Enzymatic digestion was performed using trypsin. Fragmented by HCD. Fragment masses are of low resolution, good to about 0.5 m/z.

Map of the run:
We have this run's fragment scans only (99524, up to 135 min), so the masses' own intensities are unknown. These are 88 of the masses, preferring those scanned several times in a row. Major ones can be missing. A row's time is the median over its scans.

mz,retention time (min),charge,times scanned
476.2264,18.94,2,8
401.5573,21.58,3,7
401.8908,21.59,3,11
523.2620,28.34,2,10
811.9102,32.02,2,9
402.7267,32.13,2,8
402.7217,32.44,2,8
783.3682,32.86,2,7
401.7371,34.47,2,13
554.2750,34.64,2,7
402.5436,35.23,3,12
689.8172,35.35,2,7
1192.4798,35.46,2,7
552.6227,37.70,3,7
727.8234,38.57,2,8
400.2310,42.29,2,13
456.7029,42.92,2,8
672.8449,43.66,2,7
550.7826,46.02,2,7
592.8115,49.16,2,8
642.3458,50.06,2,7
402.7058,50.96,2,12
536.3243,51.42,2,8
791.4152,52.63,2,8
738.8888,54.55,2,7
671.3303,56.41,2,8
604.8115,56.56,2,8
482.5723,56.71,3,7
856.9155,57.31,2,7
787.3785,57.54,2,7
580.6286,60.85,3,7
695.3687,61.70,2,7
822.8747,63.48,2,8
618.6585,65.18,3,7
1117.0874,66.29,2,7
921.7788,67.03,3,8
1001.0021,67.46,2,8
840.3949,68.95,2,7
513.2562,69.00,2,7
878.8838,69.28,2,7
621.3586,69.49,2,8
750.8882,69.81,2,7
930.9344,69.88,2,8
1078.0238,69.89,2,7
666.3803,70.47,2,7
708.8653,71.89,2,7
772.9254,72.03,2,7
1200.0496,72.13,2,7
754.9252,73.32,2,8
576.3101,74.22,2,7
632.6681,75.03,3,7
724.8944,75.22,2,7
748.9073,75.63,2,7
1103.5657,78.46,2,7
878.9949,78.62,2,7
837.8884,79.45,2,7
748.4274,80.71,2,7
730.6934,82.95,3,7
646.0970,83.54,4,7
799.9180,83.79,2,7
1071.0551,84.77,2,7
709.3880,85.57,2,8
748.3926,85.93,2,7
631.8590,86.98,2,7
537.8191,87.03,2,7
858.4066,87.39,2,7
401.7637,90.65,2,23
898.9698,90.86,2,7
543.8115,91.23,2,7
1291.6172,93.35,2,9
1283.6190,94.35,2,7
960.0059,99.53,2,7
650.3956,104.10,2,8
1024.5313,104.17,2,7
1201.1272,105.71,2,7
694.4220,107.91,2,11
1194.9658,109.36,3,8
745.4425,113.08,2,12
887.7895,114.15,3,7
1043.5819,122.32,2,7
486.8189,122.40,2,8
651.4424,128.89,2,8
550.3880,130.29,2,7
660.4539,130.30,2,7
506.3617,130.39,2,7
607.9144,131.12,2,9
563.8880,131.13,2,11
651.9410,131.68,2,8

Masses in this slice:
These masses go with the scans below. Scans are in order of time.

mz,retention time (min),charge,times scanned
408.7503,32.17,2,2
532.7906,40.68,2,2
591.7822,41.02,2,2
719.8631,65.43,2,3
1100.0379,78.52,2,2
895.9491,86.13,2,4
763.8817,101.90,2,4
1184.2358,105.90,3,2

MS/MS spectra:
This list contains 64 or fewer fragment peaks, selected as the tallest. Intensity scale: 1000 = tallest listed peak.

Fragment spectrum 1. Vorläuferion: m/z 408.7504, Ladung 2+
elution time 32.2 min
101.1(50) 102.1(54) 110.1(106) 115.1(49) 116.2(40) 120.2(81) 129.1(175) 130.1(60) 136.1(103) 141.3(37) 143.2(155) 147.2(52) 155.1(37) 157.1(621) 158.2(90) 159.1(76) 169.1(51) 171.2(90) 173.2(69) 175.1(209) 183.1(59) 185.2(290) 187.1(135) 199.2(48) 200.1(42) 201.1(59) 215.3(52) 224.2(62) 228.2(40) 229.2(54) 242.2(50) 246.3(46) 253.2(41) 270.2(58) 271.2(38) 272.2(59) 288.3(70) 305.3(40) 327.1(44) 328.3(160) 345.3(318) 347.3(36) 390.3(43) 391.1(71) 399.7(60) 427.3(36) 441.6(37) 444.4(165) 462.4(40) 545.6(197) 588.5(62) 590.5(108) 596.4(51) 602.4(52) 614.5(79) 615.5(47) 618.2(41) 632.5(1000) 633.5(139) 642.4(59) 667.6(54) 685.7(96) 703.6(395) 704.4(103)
Candidate: LASTVGIR [near certain]
Peak assignments:
101.1(50)(n/a) 102.1(54)(n/a) 110.1(106)(n/a) 115.1(49)(n/a) 116.2(40)(n/a) 120.2(81)(n/a) 129.1(175)(n/a) 130.1(60)(n/a) 136.1(103)(n/a) 141.3(37)(n/a) 143.2(155)(n/a) 147.2(52)(n/a) 155.1(37)(n/a) 157.1(621)(a(2)) 158.2(90)(n/a) 159.1(76)(n/a) 169.1(51)(n/a) 171.2(90)(n/a) 173.2(69)(n/a) 175.1(209)(y(1)) 183.1(59)(n/a) 185.2(290)(b(2)) 187.1(135)(n/a) 199.2(48)(n/a) 200.1(42)(n/a) 201.1(59)(n/a) 215.3(52)(n/a) 224.2(62)(n/a) 228.2(40)(n/a) 229.2(54)(n/a) 242.2(50)(n/a) 246.3(46)(n/a) 253.2(41)(n/a) 270.2(58)(y(2)-H2O) 271.2(38)(n/a) 272.2(59)(b(3)) 288.3(70)(y(2)) 305.3(40)(n/a) 327.1(44)(n/a) 328.3(160)(y(3)-NH3) 345.3(318)(y(3)) 347.3(36)(n/a) 390.3(43)(n/a) 391.1(71)(n/a) 399.7(60)(n/a) 427.3(36)(y(4)-NH3) 441.6(37)(n/a) 444.4(165)(y(4)) 462.4(40)(n/a) 545.6(197)(y(5)) 588.5(62)(n/a) 590.5(108)(n/a) 596.4(51)(n/a) 602.4(52)(n/a) 614.5(79)(n/a) 615.5(47)(n/a) 618.2(41)(n/a) 632.5(1000)(y(6)) 633.5(139)(y(6)+i) 642.4(59)(b(7)) 667.6(54)(n/a) 685.7(96)(n/a) 703.6(395)(y(7)) 704.4(103)(y(7)+i)

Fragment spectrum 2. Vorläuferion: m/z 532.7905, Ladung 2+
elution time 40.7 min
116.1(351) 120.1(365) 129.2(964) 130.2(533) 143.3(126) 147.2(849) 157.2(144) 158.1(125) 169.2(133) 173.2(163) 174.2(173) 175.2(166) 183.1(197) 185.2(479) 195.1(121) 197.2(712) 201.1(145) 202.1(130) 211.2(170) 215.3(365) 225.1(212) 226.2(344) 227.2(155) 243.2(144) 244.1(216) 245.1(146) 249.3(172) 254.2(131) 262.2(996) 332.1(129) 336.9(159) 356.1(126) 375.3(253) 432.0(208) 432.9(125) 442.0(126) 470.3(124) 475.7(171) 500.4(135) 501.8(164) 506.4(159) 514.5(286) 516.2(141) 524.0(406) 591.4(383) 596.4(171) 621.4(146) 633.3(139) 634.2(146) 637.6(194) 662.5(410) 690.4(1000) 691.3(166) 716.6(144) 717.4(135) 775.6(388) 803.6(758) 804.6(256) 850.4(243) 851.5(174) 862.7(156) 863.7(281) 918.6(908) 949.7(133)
Candidate: RAFESVLDK [near certain]
Peak assignments:
116.1(351)(n/a) 120.1(365)(Imm-F) 129.2(964)(a(1)) 130.2(533)(n/a) 143.3(126)(n/a) 147.2(849)(y(1)) 157.2(144)(n/a) 158.1(125)(n/a) 169.2(133)(n/a) 173.2(163)(n/a) 174.2(173)(n/a) 175.2(166)(n/a) 183.1(197)(n/a) 185.2(479)(n/a) 195.1(121)(n/a) 197.2(712)(n/a) 201.1(145)(n/a) 202.1(130)(n/a) 211.2(170)(b(2)-NH3) 215.3(365)(n/a) 225.1(212)(n/a) 226.2(344)(n/a) 227.2(155)(n/a) 243.2(144)(n/a) 244.1(216)(n/a) 245.1(146)(n/a) 249.3(172)(n/a) 254.2(131)(n/a) 262.2(996)(y(2)) 332.1(129)(n/a) 336.9(159)(n/a) 356.1(126)(n/a) 375.3(253)(y(3) or b(3)) 432.0(208)(n/a) 432.9(125)(n/a) 442.0(126)(n/a) 470.3(124)(n/a) 475.7(171)(n/a) 500.4(135)(n/a) 501.8(164)(n/a) 506.4(159)(n/a) 514.5(286)(n/a) 516.2(141)(n/a) 524.0(406)(precursor-H2O^2) 591.4(383)(b(5)) 596.4(171)(n/a) 621.4(146)(n/a) 633.3(139)(n/a) 634.2(146)(n/a) 637.6(194)(n/a) 662.5(410)(n/a) 690.4(1000)(y(6)) 691.3(166)(y(6)+i) 716.6(144)(n/a) 717.4(135)(n/a) 775.6(388)(n/a) 803.6(758)(b(7)) 804.6(256)(b(7)+i) 850.4(243)(n/a) 851.5(174)(n/a) 862.7(156)(n/a) 863.7(281)(n/a) 918.6(908)(b(8)) 949.7(133)(n/a)

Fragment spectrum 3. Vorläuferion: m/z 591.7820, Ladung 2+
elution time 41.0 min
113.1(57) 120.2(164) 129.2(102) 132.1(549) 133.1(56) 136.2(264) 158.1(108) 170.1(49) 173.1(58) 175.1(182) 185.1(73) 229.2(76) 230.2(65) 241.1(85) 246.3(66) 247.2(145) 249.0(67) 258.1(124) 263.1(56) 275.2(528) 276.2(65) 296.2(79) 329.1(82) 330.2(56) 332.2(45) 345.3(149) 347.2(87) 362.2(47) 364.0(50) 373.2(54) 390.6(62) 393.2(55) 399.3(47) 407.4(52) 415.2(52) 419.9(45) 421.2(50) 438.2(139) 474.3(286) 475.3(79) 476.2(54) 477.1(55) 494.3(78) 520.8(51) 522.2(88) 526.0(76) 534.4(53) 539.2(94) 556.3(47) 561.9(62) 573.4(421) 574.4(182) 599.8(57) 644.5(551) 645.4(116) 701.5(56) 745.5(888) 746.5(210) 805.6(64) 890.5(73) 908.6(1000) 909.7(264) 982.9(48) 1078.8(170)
Candidate: NC(+57.02)YTAVEVAR [near certain]
Peak assignments:
113.1(57)(n/a) 120.2(164)(n/a) 129.2(102)(n/a) 132.1(549)(n/a) 133.1(56)(n/a) 136.2(264)(Imm-Y) 158.1(108)(y(1)-NH3) 170.1(49)(n/a) 173.1(58)(n/a) 175.1(182)(y(1)) 185.1(73)(n/a) 229.2(76)(y(2)-NH3) 230.2(65)(n/a) 241.1(85)(n/a) 246.3(66)(y(2)) 247.2(145)(a(2)) 249.0(67)(n/a) 258.1(124)(b(2)-NH3) 263.1(56)(n/a) 275.2(528)(b(2)) 276.2(65)(n/a) 296.2(79)(n/a) 329.1(82)(n/a) 330.2(56)(n/a) 332.2(45)(n/a) 345.3(149)(y(3)) 347.2(87)(n/a) 362.2(47)(n/a) 364.0(50)(n/a) 373.2(54)(n/a) 390.6(62)(n/a) 393.2(55)(n/a) 399.3(47)(n/a) 407.4(52)(n/a) 415.2(52)(n/a) 419.9(45)(n/a) 421.2(50)(b(3)-NH3) 438.2(139)(b(3)) 474.3(286)(y(4)) 475.3(79)(y(4)+i) 476.2(54)(n/a) 477.1(55)(n/a) 494.3(78)(n/a) 520.8(51)(n/a) 522.2(88)(b(4)-NH3) 526.0(76)(n/a) 534.4(53)(n/a) 539.2(94)(b(4)) 556.3(47)(n/a) 561.9(62)(n/a) 573.4(421)(y(5)) 574.4(182)(y(5)+i) 599.8(57)(n/a) 644.5(551)(y(6)) 645.4(116)(y(6)+i) 701.5(56)(n/a) 745.5(888)(y(7)) 746.5(210)(y(7)+i) 805.6(64)(n/a) 890.5(73)(y(8)-H2O) 908.6(1000)(y(8)) 909.7(264)(y(8)+i) 982.9(48)(n/a) 1078.8(170)(n/a)

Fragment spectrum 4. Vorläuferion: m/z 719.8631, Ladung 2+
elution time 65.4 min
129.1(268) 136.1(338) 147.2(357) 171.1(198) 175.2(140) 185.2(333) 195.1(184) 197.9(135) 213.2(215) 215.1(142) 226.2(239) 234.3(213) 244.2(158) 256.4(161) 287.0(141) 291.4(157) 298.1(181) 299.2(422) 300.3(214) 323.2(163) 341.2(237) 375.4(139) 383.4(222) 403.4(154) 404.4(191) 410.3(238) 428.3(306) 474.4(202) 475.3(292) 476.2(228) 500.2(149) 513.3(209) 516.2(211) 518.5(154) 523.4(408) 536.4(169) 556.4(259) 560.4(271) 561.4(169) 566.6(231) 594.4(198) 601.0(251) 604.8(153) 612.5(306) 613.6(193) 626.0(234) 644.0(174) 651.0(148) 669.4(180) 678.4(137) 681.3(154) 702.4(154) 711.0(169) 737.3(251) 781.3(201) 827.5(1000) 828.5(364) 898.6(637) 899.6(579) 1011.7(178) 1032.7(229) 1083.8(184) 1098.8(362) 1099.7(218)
Candidate: DPQSLAPVAYYSK [near certain]
Peak assignments:
129.1(268)(n/a) 136.1(338)(Imm-Y) 147.2(357)(y(1)) 171.1(198)(n/a) 175.2(140)(n/a) 185.2(333)(a(2)) 195.1(184)(b(2)-H2O) 197.9(135)(n/a) 213.2(215)(b(2)) 215.1(142)(n/a) 226.2(239)(n/a) 234.3(213)(y(2)) 244.2(158)(n/a) 256.4(161)(n/a) 287.0(141)(n/a) 291.4(157)(n/a) 298.1(181)(n/a) 299.2(422)(n/a) 300.3(214)(n/a) 323.2(163)(b(3)-H2O) 341.2(237)(b(3)) 375.4(139)(n/a) 383.4(222)(n/a) 403.4(154)(n/a) 404.4(191)(n/a) 410.3(238)(b(4)-H2O) 428.3(306)(b(4)) 474.4(202)(n/a) 475.3(292)(n/a) 476.2(228)(n/a) 500.2(149)(n/a) 513.3(209)(a(5)) 516.2(211)(n/a) 518.5(154)(n/a) 523.4(408)(b(5)-H2O) 536.4(169)(n/a) 556.4(259)(n/a) 560.4(271)(y(4)) 561.4(169)(n/a) 566.6(231)(n/a) 594.4(198)(b(6)-H2O) 601.0(251)(n/a) 604.8(153)(n/a) 612.5(306)(b(6)) 613.6(193)(n/a) 626.0(234)(n/a) 644.0(174)(n/a) 651.0(148)(n/a) 669.4(180)(n/a) 678.4(137)(n/a) 681.3(154)(n/a) 702.4(154)(n/a) 711.0(169)(precursor-H2O^2) 737.3(251)(n/a) 781.3(201)(n/a) 827.5(1000)(y(7)) 828.5(364)(y(7)+i) 898.6(637)(y(8)) 899.6(579)(n/a) 1011.7(178)(y(9)) 1032.7(229)(n/a) 1083.8(184)(n/a) 1098.8(362)(y(10)) 1099.7(218)(y(10)+i)

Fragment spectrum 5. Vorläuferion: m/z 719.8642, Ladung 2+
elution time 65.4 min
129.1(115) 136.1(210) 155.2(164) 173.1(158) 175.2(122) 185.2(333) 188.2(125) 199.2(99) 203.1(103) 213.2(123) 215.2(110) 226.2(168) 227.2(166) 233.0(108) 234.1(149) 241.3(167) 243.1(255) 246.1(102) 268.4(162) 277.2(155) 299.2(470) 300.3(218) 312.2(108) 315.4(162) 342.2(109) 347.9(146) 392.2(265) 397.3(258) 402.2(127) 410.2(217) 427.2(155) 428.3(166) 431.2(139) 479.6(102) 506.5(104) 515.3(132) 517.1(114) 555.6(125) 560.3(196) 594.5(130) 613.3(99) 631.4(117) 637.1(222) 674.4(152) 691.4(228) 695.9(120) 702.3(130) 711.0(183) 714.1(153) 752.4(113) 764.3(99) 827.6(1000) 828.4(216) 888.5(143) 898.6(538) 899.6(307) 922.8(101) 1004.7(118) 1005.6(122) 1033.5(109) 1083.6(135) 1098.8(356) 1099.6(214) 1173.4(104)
The same precursor as scan 4 and at about the same time. Recurring here: that scan's b(2), b(4), y(2), y(4), y(7), y(8) and y(10).
Candidate: DPQSLAPVAYYSK [near certain]
Peak assignments:
129.1(115)(n/a) 136.1(210)(Imm-Y) 155.2(164)(n/a) 173.1(158)(n/a) 175.2(122)(n/a) 185.2(333)(a(2)) 188.2(125)(n/a) 199.2(99)(n/a) 203.1(103)(n/a) 213.2(123)(b(2)) 215.2(110)(n/a) 226.2(168)(n/a) 227.2(166)(n/a) 233.0(108)(n/a) 234.1(149)(y(2)) 241.3(167)(n/a) 243.1(255)(n/a) 246.1(102)(n/a) 268.4(162)(n/a) 277.2(155)(n/a) 299.2(470)(n/a) 300.3(218)(n/a) 312.2(108)(n/a) 315.4(162)(n/a) 342.2(109)(n/a) 347.9(146)(n/a) 392.2(265)(n/a) 397.3(258)(y(3)) 402.2(127)(n/a) 410.2(217)(b(4)-H2O) 427.2(155)(n/a) 428.3(166)(b(4)) 431.2(139)(n/a) 479.6(102)(n/a) 506.5(104)(y(9)^2) 515.3(132)(n/a) 517.1(114)(n/a) 555.6(125)(n/a) 560.3(196)(y(4)) 594.5(130)(n/a) 613.3(99)(n/a) 631.4(117)(y(5)) 637.1(222)(n/a) 674.4(152)(n/a) 691.4(228)(b(7)-H2O) 695.9(120)(n/a) 702.3(130)(n/a) 711.0(183)(precursor-H2O^2) 714.1(153)(n/a) 752.4(113)(n/a) 764.3(99)(n/a) 827.6(1000)(y(7)) 828.4(216)(y(7)+i) 888.5(143)(n/a) 898.6(538)(y(8)) 899.6(307)(y(8)+i) 922.8(101)(n/a) 1004.7(118)(n/a) 1005.6(122)(n/a) 1033.5(109)(n/a) 1083.6(135)(n/a) 1098.8(356)(y(10)) 1099.6(214)(y(10)+i) 1173.4(104)(n/a)

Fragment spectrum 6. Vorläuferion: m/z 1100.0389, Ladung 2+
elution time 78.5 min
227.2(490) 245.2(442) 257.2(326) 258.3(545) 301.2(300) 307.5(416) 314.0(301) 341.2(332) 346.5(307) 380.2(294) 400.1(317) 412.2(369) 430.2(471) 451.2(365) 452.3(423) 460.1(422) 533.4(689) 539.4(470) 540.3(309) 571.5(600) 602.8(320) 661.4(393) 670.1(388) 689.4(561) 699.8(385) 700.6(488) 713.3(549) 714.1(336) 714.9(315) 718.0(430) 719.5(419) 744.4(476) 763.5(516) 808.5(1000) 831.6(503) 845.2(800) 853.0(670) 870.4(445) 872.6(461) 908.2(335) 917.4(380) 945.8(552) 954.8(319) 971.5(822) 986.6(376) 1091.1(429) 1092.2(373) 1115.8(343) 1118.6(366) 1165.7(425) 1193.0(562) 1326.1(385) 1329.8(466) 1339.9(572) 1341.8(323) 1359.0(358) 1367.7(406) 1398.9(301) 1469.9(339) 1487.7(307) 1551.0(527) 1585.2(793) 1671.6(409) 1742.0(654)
Candidate: LGSVTASGQADQLYFQATDAR [near certain]
Peak assignments:
227.2(490)(n/a) 245.2(442)(n/a) 257.2(326)(n/a) 258.3(545)(b(3)) 301.2(300)(n/a) 307.5(416)(n/a) 314.0(301)(n/a) 341.2(332)(n/a) 346.5(307)(n/a) 380.2(294)(n/a) 400.1(317)(n/a) 412.2(369)(n/a) 430.2(471)(n/a) 451.2(365)(n/a) 452.3(423)(n/a) 460.1(422)(n/a) 533.4(689)(y(5)) 539.4(470)(n/a) 540.3(309)(n/a) 571.5(600)(n/a) 602.8(320)(n/a) 661.4(393)(y(6)) 670.1(388)(n/a) 689.4(561)(n/a) 699.8(385)(n/a) 700.6(488)(n/a) 713.3(549)(n/a) 714.1(336)(n/a) 714.9(315)(n/a) 718.0(430)(n/a) 719.5(419)(n/a) 744.4(476)(n/a) 763.5(516)(n/a) 808.5(1000)(y(7)) 831.6(503)(n/a) 845.2(800)(n/a) 853.0(670)(n/a) 870.4(445)(n/a) 872.6(461)(b(10)) 908.2(335)(n/a) 917.4(380)(n/a) 945.8(552)(n/a) 954.8(319)(n/a) 971.5(822)(y(8)) 986.6(376)(n/a) 1091.1(429)(precursor-H2O^2) 1092.2(373)(n/a) 1115.8(343)(b(12)) 1118.6(366)(n/a) 1165.7(425)(n/a) 1193.0(562)(n/a) 1326.1(385)(n/a) 1329.8(466)(n/a) 1339.9(572)(n/a) 1341.8(323)(n/a) 1359.0(358)(n/a) 1367.7(406)(n/a) 1398.9(301)(y(12)) 1469.9(339)(n/a) 1487.7(307)(n/a) 1551.0(527)(n/a) 1585.2(793)(n/a) 1671.6(409)(n/a) 1742.0(654)(y(16))

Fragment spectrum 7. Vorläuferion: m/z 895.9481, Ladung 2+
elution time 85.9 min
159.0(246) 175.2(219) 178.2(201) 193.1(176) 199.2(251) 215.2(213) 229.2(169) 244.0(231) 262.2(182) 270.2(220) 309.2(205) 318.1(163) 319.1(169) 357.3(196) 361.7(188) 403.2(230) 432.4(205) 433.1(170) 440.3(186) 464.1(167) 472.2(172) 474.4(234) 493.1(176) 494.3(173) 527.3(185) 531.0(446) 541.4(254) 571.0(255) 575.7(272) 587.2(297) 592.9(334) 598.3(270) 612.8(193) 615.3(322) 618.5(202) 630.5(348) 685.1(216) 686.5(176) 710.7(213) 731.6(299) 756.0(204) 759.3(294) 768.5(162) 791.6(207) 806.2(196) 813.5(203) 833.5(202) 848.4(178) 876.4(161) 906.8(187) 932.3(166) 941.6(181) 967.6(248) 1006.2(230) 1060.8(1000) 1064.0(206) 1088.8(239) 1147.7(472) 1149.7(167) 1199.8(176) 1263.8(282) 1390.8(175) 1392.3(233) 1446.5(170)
Candidate: EASLGADSPFGEGVLVSR [very likely]
Peak assignments:
159.0(246)(n/a) 175.2(219)(y(1)) 178.2(201)(n/a) 193.1(176)(n/a) 199.2(251)(n/a) 215.2(213)(n/a) 229.2(169)(n/a) 244.0(231)(n/a) 262.2(182)(y(2)) 270.2(220)(b(3)-H2O) 309.2(205)(n/a) 318.1(163)(n/a) 319.1(169)(n/a) 357.3(196)(n/a) 361.7(188)(n/a) 403.2(230)(n/a) 432.4(205)(n/a) 433.1(170)(n/a) 440.3(186)(b(5)-H2O) 464.1(167)(n/a) 472.2(172)(n/a) 474.4(234)(y(4)) 493.1(176)(n/a) 494.3(173)(n/a) 527.3(185)(n/a) 531.0(446)(y(10)^2) 541.4(254)(n/a) 571.0(255)(n/a) 575.7(272)(n/a) 587.2(297)(n/a) 592.9(334)(n/a) 598.3(270)(n/a) 612.8(193)(n/a) 615.3(322)(n/a) 618.5(202)(n/a) 630.5(348)(y(6)) 685.1(216)(n/a) 686.5(176)(n/a) 710.7(213)(n/a) 731.6(299)(n/a) 756.0(204)(n/a) 759.3(294)(n/a) 768.5(162)(n/a) 791.6(207)(n/a) 806.2(196)(n/a) 813.5(203)(n/a) 833.5(202)(n/a) 848.4(178)(n/a) 876.4(161)(n/a) 906.8(187)(n/a) 932.3(166)(n/a) 941.6(181)(n/a) 967.6(248)(n/a) 1006.2(230)(n/a) 1060.8(1000)(y(10)) 1064.0(206)(n/a) 1088.8(239)(n/a) 1147.7(472)(y(11)) 1149.7(167)(n/a) 1199.8(176)(n/a) 1263.8(282)(n/a) 1390.8(175)(y(14)) 1392.3(233)(n/a) 1446.5(170)(n/a)

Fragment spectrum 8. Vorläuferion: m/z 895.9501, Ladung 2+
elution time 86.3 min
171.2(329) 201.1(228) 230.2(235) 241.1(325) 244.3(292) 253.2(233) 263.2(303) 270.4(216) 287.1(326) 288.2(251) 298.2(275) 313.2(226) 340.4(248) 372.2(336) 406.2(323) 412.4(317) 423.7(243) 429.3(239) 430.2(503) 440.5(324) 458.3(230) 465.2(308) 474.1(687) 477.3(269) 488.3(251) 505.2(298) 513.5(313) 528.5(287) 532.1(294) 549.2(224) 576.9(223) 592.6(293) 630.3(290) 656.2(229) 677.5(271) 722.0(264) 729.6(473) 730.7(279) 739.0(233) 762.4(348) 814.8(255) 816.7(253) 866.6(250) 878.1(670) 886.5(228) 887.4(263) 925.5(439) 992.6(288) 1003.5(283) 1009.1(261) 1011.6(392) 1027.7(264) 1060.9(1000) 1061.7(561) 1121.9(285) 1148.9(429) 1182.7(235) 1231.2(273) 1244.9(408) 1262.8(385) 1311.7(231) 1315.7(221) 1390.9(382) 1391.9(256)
Candidate: EASLGADSPFGEGVLVSR [near certain]
Peak assignments:
171.2(329)(n/a) 201.1(228)(b(2)) 230.2(235)(n/a) 241.1(325)(n/a) 244.3(292)(y(2)-H2O) 253.2(233)(n/a) 263.2(303)(n/a) 270.4(216)(b(3)-H2O) 287.1(326)(n/a) 288.2(251)(n/a) 298.2(275)(n/a) 313.2(226)(n/a) 340.4(248)(n/a) 372.2(336)(n/a) 406.2(323)(n/a) 412.4(317)(n/a) 423.7(243)(n/a) 429.3(239)(n/a) 430.2(503)(n/a) 440.5(324)(b(5)-H2O) 458.3(230)(b(5)) 465.2(308)(n/a) 474.1(687)(n/a) 477.3(269)(n/a) 488.3(251)(n/a) 505.2(298)(n/a) 513.5(313)(n/a) 528.5(287)(n/a) 532.1(294)(n/a) 549.2(224)(n/a) 576.9(223)(n/a) 592.6(293)(n/a) 630.3(290)(n/a) 656.2(229)(n/a) 677.5(271)(n/a) 722.0(264)(n/a) 729.6(473)(n/a) 730.7(279)(n/a) 739.0(233)(n/a) 762.4(348)(n/a) 814.8(255)(n/a) 816.7(253)(y(8)) 866.6(250)(n/a) 878.1(670)(n/a) 886.5(228)(n/a) 887.4(263)(precursor-H2O^2) 925.5(439)(n/a) 992.6(288)(n/a) 1003.5(283)(n/a) 1009.1(261)(n/a) 1011.6(392)(n/a) 1027.7(264)(n/a) 1060.9(1000)(y(10)) 1061.7(561)(y(10)+i) 1121.9(285)(n/a) 1148.9(429)(n/a) 1182.7(235)(n/a) 1231.2(273)(n/a) 1244.9(408)(n/a) 1262.8(385)(y(12)) 1311.7(231)(n/a) 1315.7(221)(y(13)-H2O) 1390.9(382)(y(14)) 1391.9(256)(y(14)+i)

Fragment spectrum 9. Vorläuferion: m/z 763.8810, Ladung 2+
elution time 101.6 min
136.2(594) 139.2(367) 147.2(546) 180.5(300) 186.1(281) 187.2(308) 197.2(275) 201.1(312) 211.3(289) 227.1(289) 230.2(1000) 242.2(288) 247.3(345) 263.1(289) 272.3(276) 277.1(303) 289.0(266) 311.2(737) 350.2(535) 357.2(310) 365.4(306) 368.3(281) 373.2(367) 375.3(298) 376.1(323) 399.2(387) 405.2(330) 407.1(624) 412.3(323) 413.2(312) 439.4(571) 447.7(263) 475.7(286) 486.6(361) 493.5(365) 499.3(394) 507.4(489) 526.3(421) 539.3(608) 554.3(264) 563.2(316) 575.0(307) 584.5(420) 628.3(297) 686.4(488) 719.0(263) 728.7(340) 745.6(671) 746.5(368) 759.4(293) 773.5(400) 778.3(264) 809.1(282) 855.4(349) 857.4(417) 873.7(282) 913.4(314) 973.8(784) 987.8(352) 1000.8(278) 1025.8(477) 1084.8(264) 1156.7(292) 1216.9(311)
Candidate: YM(+15.99)GWTEAADLILK [near certain]
Peak assignments:
136.2(594)(n/a) 139.2(367)(n/a) 147.2(546)(y(1)) 180.5(300)(n/a) 186.1(281)(n/a) 187.2(308)(n/a) 197.2(275)(n/a) 201.1(312)(n/a) 211.3(289)(n/a) 227.1(289)(n/a) 230.2(1000)(n/a) 242.2(288)(y(2)-H2O) 247.3(345)(n/a) 263.1(289)(n/a) 272.3(276)(n/a) 277.1(303)(n/a) 289.0(266)(n/a) 311.2(737)(b(2)) 350.2(535)(b(3)-H2O) 357.2(310)(n/a) 365.4(306)(n/a) 368.3(281)(b(3)) 373.2(367)(y(3)) 375.3(298)(n/a) 376.1(323)(n/a) 399.2(387)(n/a) 405.2(330)(n/a) 407.1(624)(n/a) 412.3(323)(n/a) 413.2(312)(n/a) 439.4(571)(n/a) 447.7(263)(n/a) 475.7(286)(n/a) 486.6(361)(y(4)) 493.5(365)(n/a) 499.3(394)(n/a) 507.4(489)(n/a) 526.3(421)(n/a) 539.3(608)(n/a) 554.3(264)(b(4)) 563.2(316)(n/a) 575.0(307)(n/a) 584.5(420)(n/a) 628.3(297)(n/a) 686.4(488)(n/a) 719.0(263)(n/a) 728.7(340)(n/a) 745.6(671)(n/a) 746.5(368)(n/a) 759.4(293)(n/a) 773.5(400)(n/a) 778.3(264)(n/a) 809.1(282)(n/a) 855.4(349)(b(7)) 857.4(417)(n/a) 873.7(282)(n/a) 913.4(314)(n/a) 973.8(784)(y(9)) 987.8(352)(n/a) 1000.8(278)(n/a) 1025.8(477)(n/a) 1084.8(264)(n/a) 1156.7(292)(n/a) 1216.9(311)(y(11))

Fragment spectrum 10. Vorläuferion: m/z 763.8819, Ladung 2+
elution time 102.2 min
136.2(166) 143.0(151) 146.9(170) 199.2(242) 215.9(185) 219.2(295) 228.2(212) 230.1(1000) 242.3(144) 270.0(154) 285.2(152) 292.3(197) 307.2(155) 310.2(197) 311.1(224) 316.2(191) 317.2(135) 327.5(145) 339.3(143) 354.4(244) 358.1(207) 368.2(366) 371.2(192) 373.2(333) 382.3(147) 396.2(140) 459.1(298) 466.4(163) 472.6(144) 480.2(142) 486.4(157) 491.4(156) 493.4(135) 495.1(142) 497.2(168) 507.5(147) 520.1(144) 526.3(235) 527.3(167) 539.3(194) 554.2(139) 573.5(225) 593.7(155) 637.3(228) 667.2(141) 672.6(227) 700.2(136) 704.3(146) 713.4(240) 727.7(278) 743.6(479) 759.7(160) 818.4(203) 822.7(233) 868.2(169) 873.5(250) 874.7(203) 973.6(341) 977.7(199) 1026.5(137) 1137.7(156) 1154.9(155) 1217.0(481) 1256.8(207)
The same precursor as scan 9. Shared peaks include that scan's b(2), b(3), b(4), y(3), y(4), y(9) and y(11).
Candidate: YM(+15.99)GWTEAADLILK [near certain]
Peak assignments:
136.2(166)(n/a) 143.0(151)(n/a) 146.9(170)(n/a) 199.2(242)(n/a) 215.9(185)(n/a) 219.2(295)(n/a) 228.2(212)(n/a) 230.1(1000)(n/a) 242.3(144)(y(2)-H2O) 270.0(154)(n/a) 285.2(152)(n/a) 292.3(197)(n/a) 307.2(155)(n/a) 310.2(197)(n/a) 311.1(224)(b(2)) 316.2(191)(n/a) 317.2(135)(n/a) 327.5(145)(n/a) 339.3(143)(n/a) 354.4(244)(n/a) 358.1(207)(n/a) 368.2(366)(b(3)) 371.2(192)(n/a) 373.2(333)(y(3)) 382.3(147)(n/a) 396.2(140)(n/a) 459.1(298)(n/a) 466.4(163)(n/a) 472.6(144)(n/a) 480.2(142)(n/a) 486.4(157)(y(4)) 491.4(156)(n/a) 493.4(135)(n/a) 495.1(142)(n/a) 497.2(168)(n/a) 507.5(147)(n/a) 520.1(144)(n/a) 526.3(235)(a(4)) 527.3(167)(n/a) 539.3(194)(n/a) 554.2(139)(b(4)) 573.5(225)(n/a) 593.7(155)(n/a) 637.3(228)(b(5)-H2O) 667.2(141)(n/a) 672.6(227)(y(6)) 700.2(136)(n/a) 704.3(146)(n/a) 713.4(240)(n/a) 727.7(278)(n/a) 743.6(479)(y(7)) 759.7(160)(n/a) 818.4(203)(n/a) 822.7(233)(n/a) 868.2(169)(n/a) 873.5(250)(n/a) 874.7(203)(n/a) 973.6(341)(y(9)) 977.7(199)(n/a) 1026.5(137)(n/a) 1137.7(156)(n/a) 1154.9(155)(n/a) 1217.0(481)(y(11)) 1256.8(207)(n/a)

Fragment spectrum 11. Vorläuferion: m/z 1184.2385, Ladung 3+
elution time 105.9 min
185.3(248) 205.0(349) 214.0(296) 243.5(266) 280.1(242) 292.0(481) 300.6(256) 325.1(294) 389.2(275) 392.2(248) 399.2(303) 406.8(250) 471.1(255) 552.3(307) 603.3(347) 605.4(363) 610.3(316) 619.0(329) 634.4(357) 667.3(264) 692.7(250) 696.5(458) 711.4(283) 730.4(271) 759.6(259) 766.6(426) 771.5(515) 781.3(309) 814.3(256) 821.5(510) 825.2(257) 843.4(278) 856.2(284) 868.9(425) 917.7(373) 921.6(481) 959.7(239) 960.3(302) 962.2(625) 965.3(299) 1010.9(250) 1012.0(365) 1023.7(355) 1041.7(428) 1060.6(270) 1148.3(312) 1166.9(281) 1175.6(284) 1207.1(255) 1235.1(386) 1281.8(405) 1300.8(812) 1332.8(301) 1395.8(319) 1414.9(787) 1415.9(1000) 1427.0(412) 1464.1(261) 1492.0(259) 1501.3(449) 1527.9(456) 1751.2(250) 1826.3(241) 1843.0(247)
Candidate: GPQQPDPELNGVQNAYSNILNNYNNSGLTYVR with an M+1 precursor [likely]
Peak assignments:
185.3(248)(n/a) 205.0(349)(n/a) 214.0(296)(n/a) 243.5(266)(n/a) 280.1(242)(n/a) 292.0(481)(n/a) 300.6(256)(n/a) 325.1(294)(n/a) 389.2(275)(n/a) 392.2(248)(n/a) 399.2(303)(n/a) 406.8(250)(n/a) 471.1(255)(n/a) 552.3(307)(n/a) 603.3(347)(n/a) 605.4(363)(b(6)-H2O) 610.3(316)(n/a) 619.0(329)(n/a) 634.4(357)(n/a) 667.3(264)(n/a) 692.7(250)(n/a) 696.5(458)(n/a) 711.4(283)(n/a) 730.4(271)(n/a) 759.6(259)(n/a) 766.6(426)(n/a) 771.5(515)(n/a) 781.3(309)(n/a) 814.3(256)(n/a) 821.5(510)(n/a) 825.2(257)(n/a) 843.4(278)(n/a) 856.2(284)(n/a) 868.9(425)(n/a) 917.7(373)(n/a) 921.6(481)(y(16)^2) 959.7(239)(n/a) 960.3(302)(n/a) 962.2(625)(n/a) 965.3(299)(n/a) 1010.9(250)(n/a) 1012.0(365)(b(19)^2) 1023.7(355)(y(9)) 1041.7(428)(n/a) 1060.6(270)(n/a) 1148.3(312)(n/a) 1166.9(281)(n/a) 1175.6(284)(n/a) 1207.1(255)(n/a) 1235.1(386)(n/a) 1281.8(405)(n/a) 1300.8(812)(y(11)) 1332.8(301)(n/a) 1395.8(319)(n/a) 1414.9(787)(y(12)) 1415.9(1000)(y(25)^2) 1427.0(412)(n/a) 1464.1(261)(n/a) 1492.0(259)(n/a) 1501.3(449)(n/a) 1527.9(456)(y(13)) 1751.2(250)(n/a) 1826.3(241)(n/a) 1843.0(247)(n/a)

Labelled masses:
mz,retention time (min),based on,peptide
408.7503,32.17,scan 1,LASTVGIR
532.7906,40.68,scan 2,RAFESVLDK
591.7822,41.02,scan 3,NC(+57.02)YTAVEVAR
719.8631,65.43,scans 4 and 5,DPQSLAPVAYYSK
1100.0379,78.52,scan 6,LGSVTASGQADQLYFQATDAR
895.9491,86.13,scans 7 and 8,EASLGADSPFGEGVLVSR
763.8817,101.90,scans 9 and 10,YM(+15.99)GWTEAADLILK
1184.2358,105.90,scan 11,GPQQPDPELNGVQNAYSNILNNYNNSGLTYVR with an M+1 precursor (uncertain)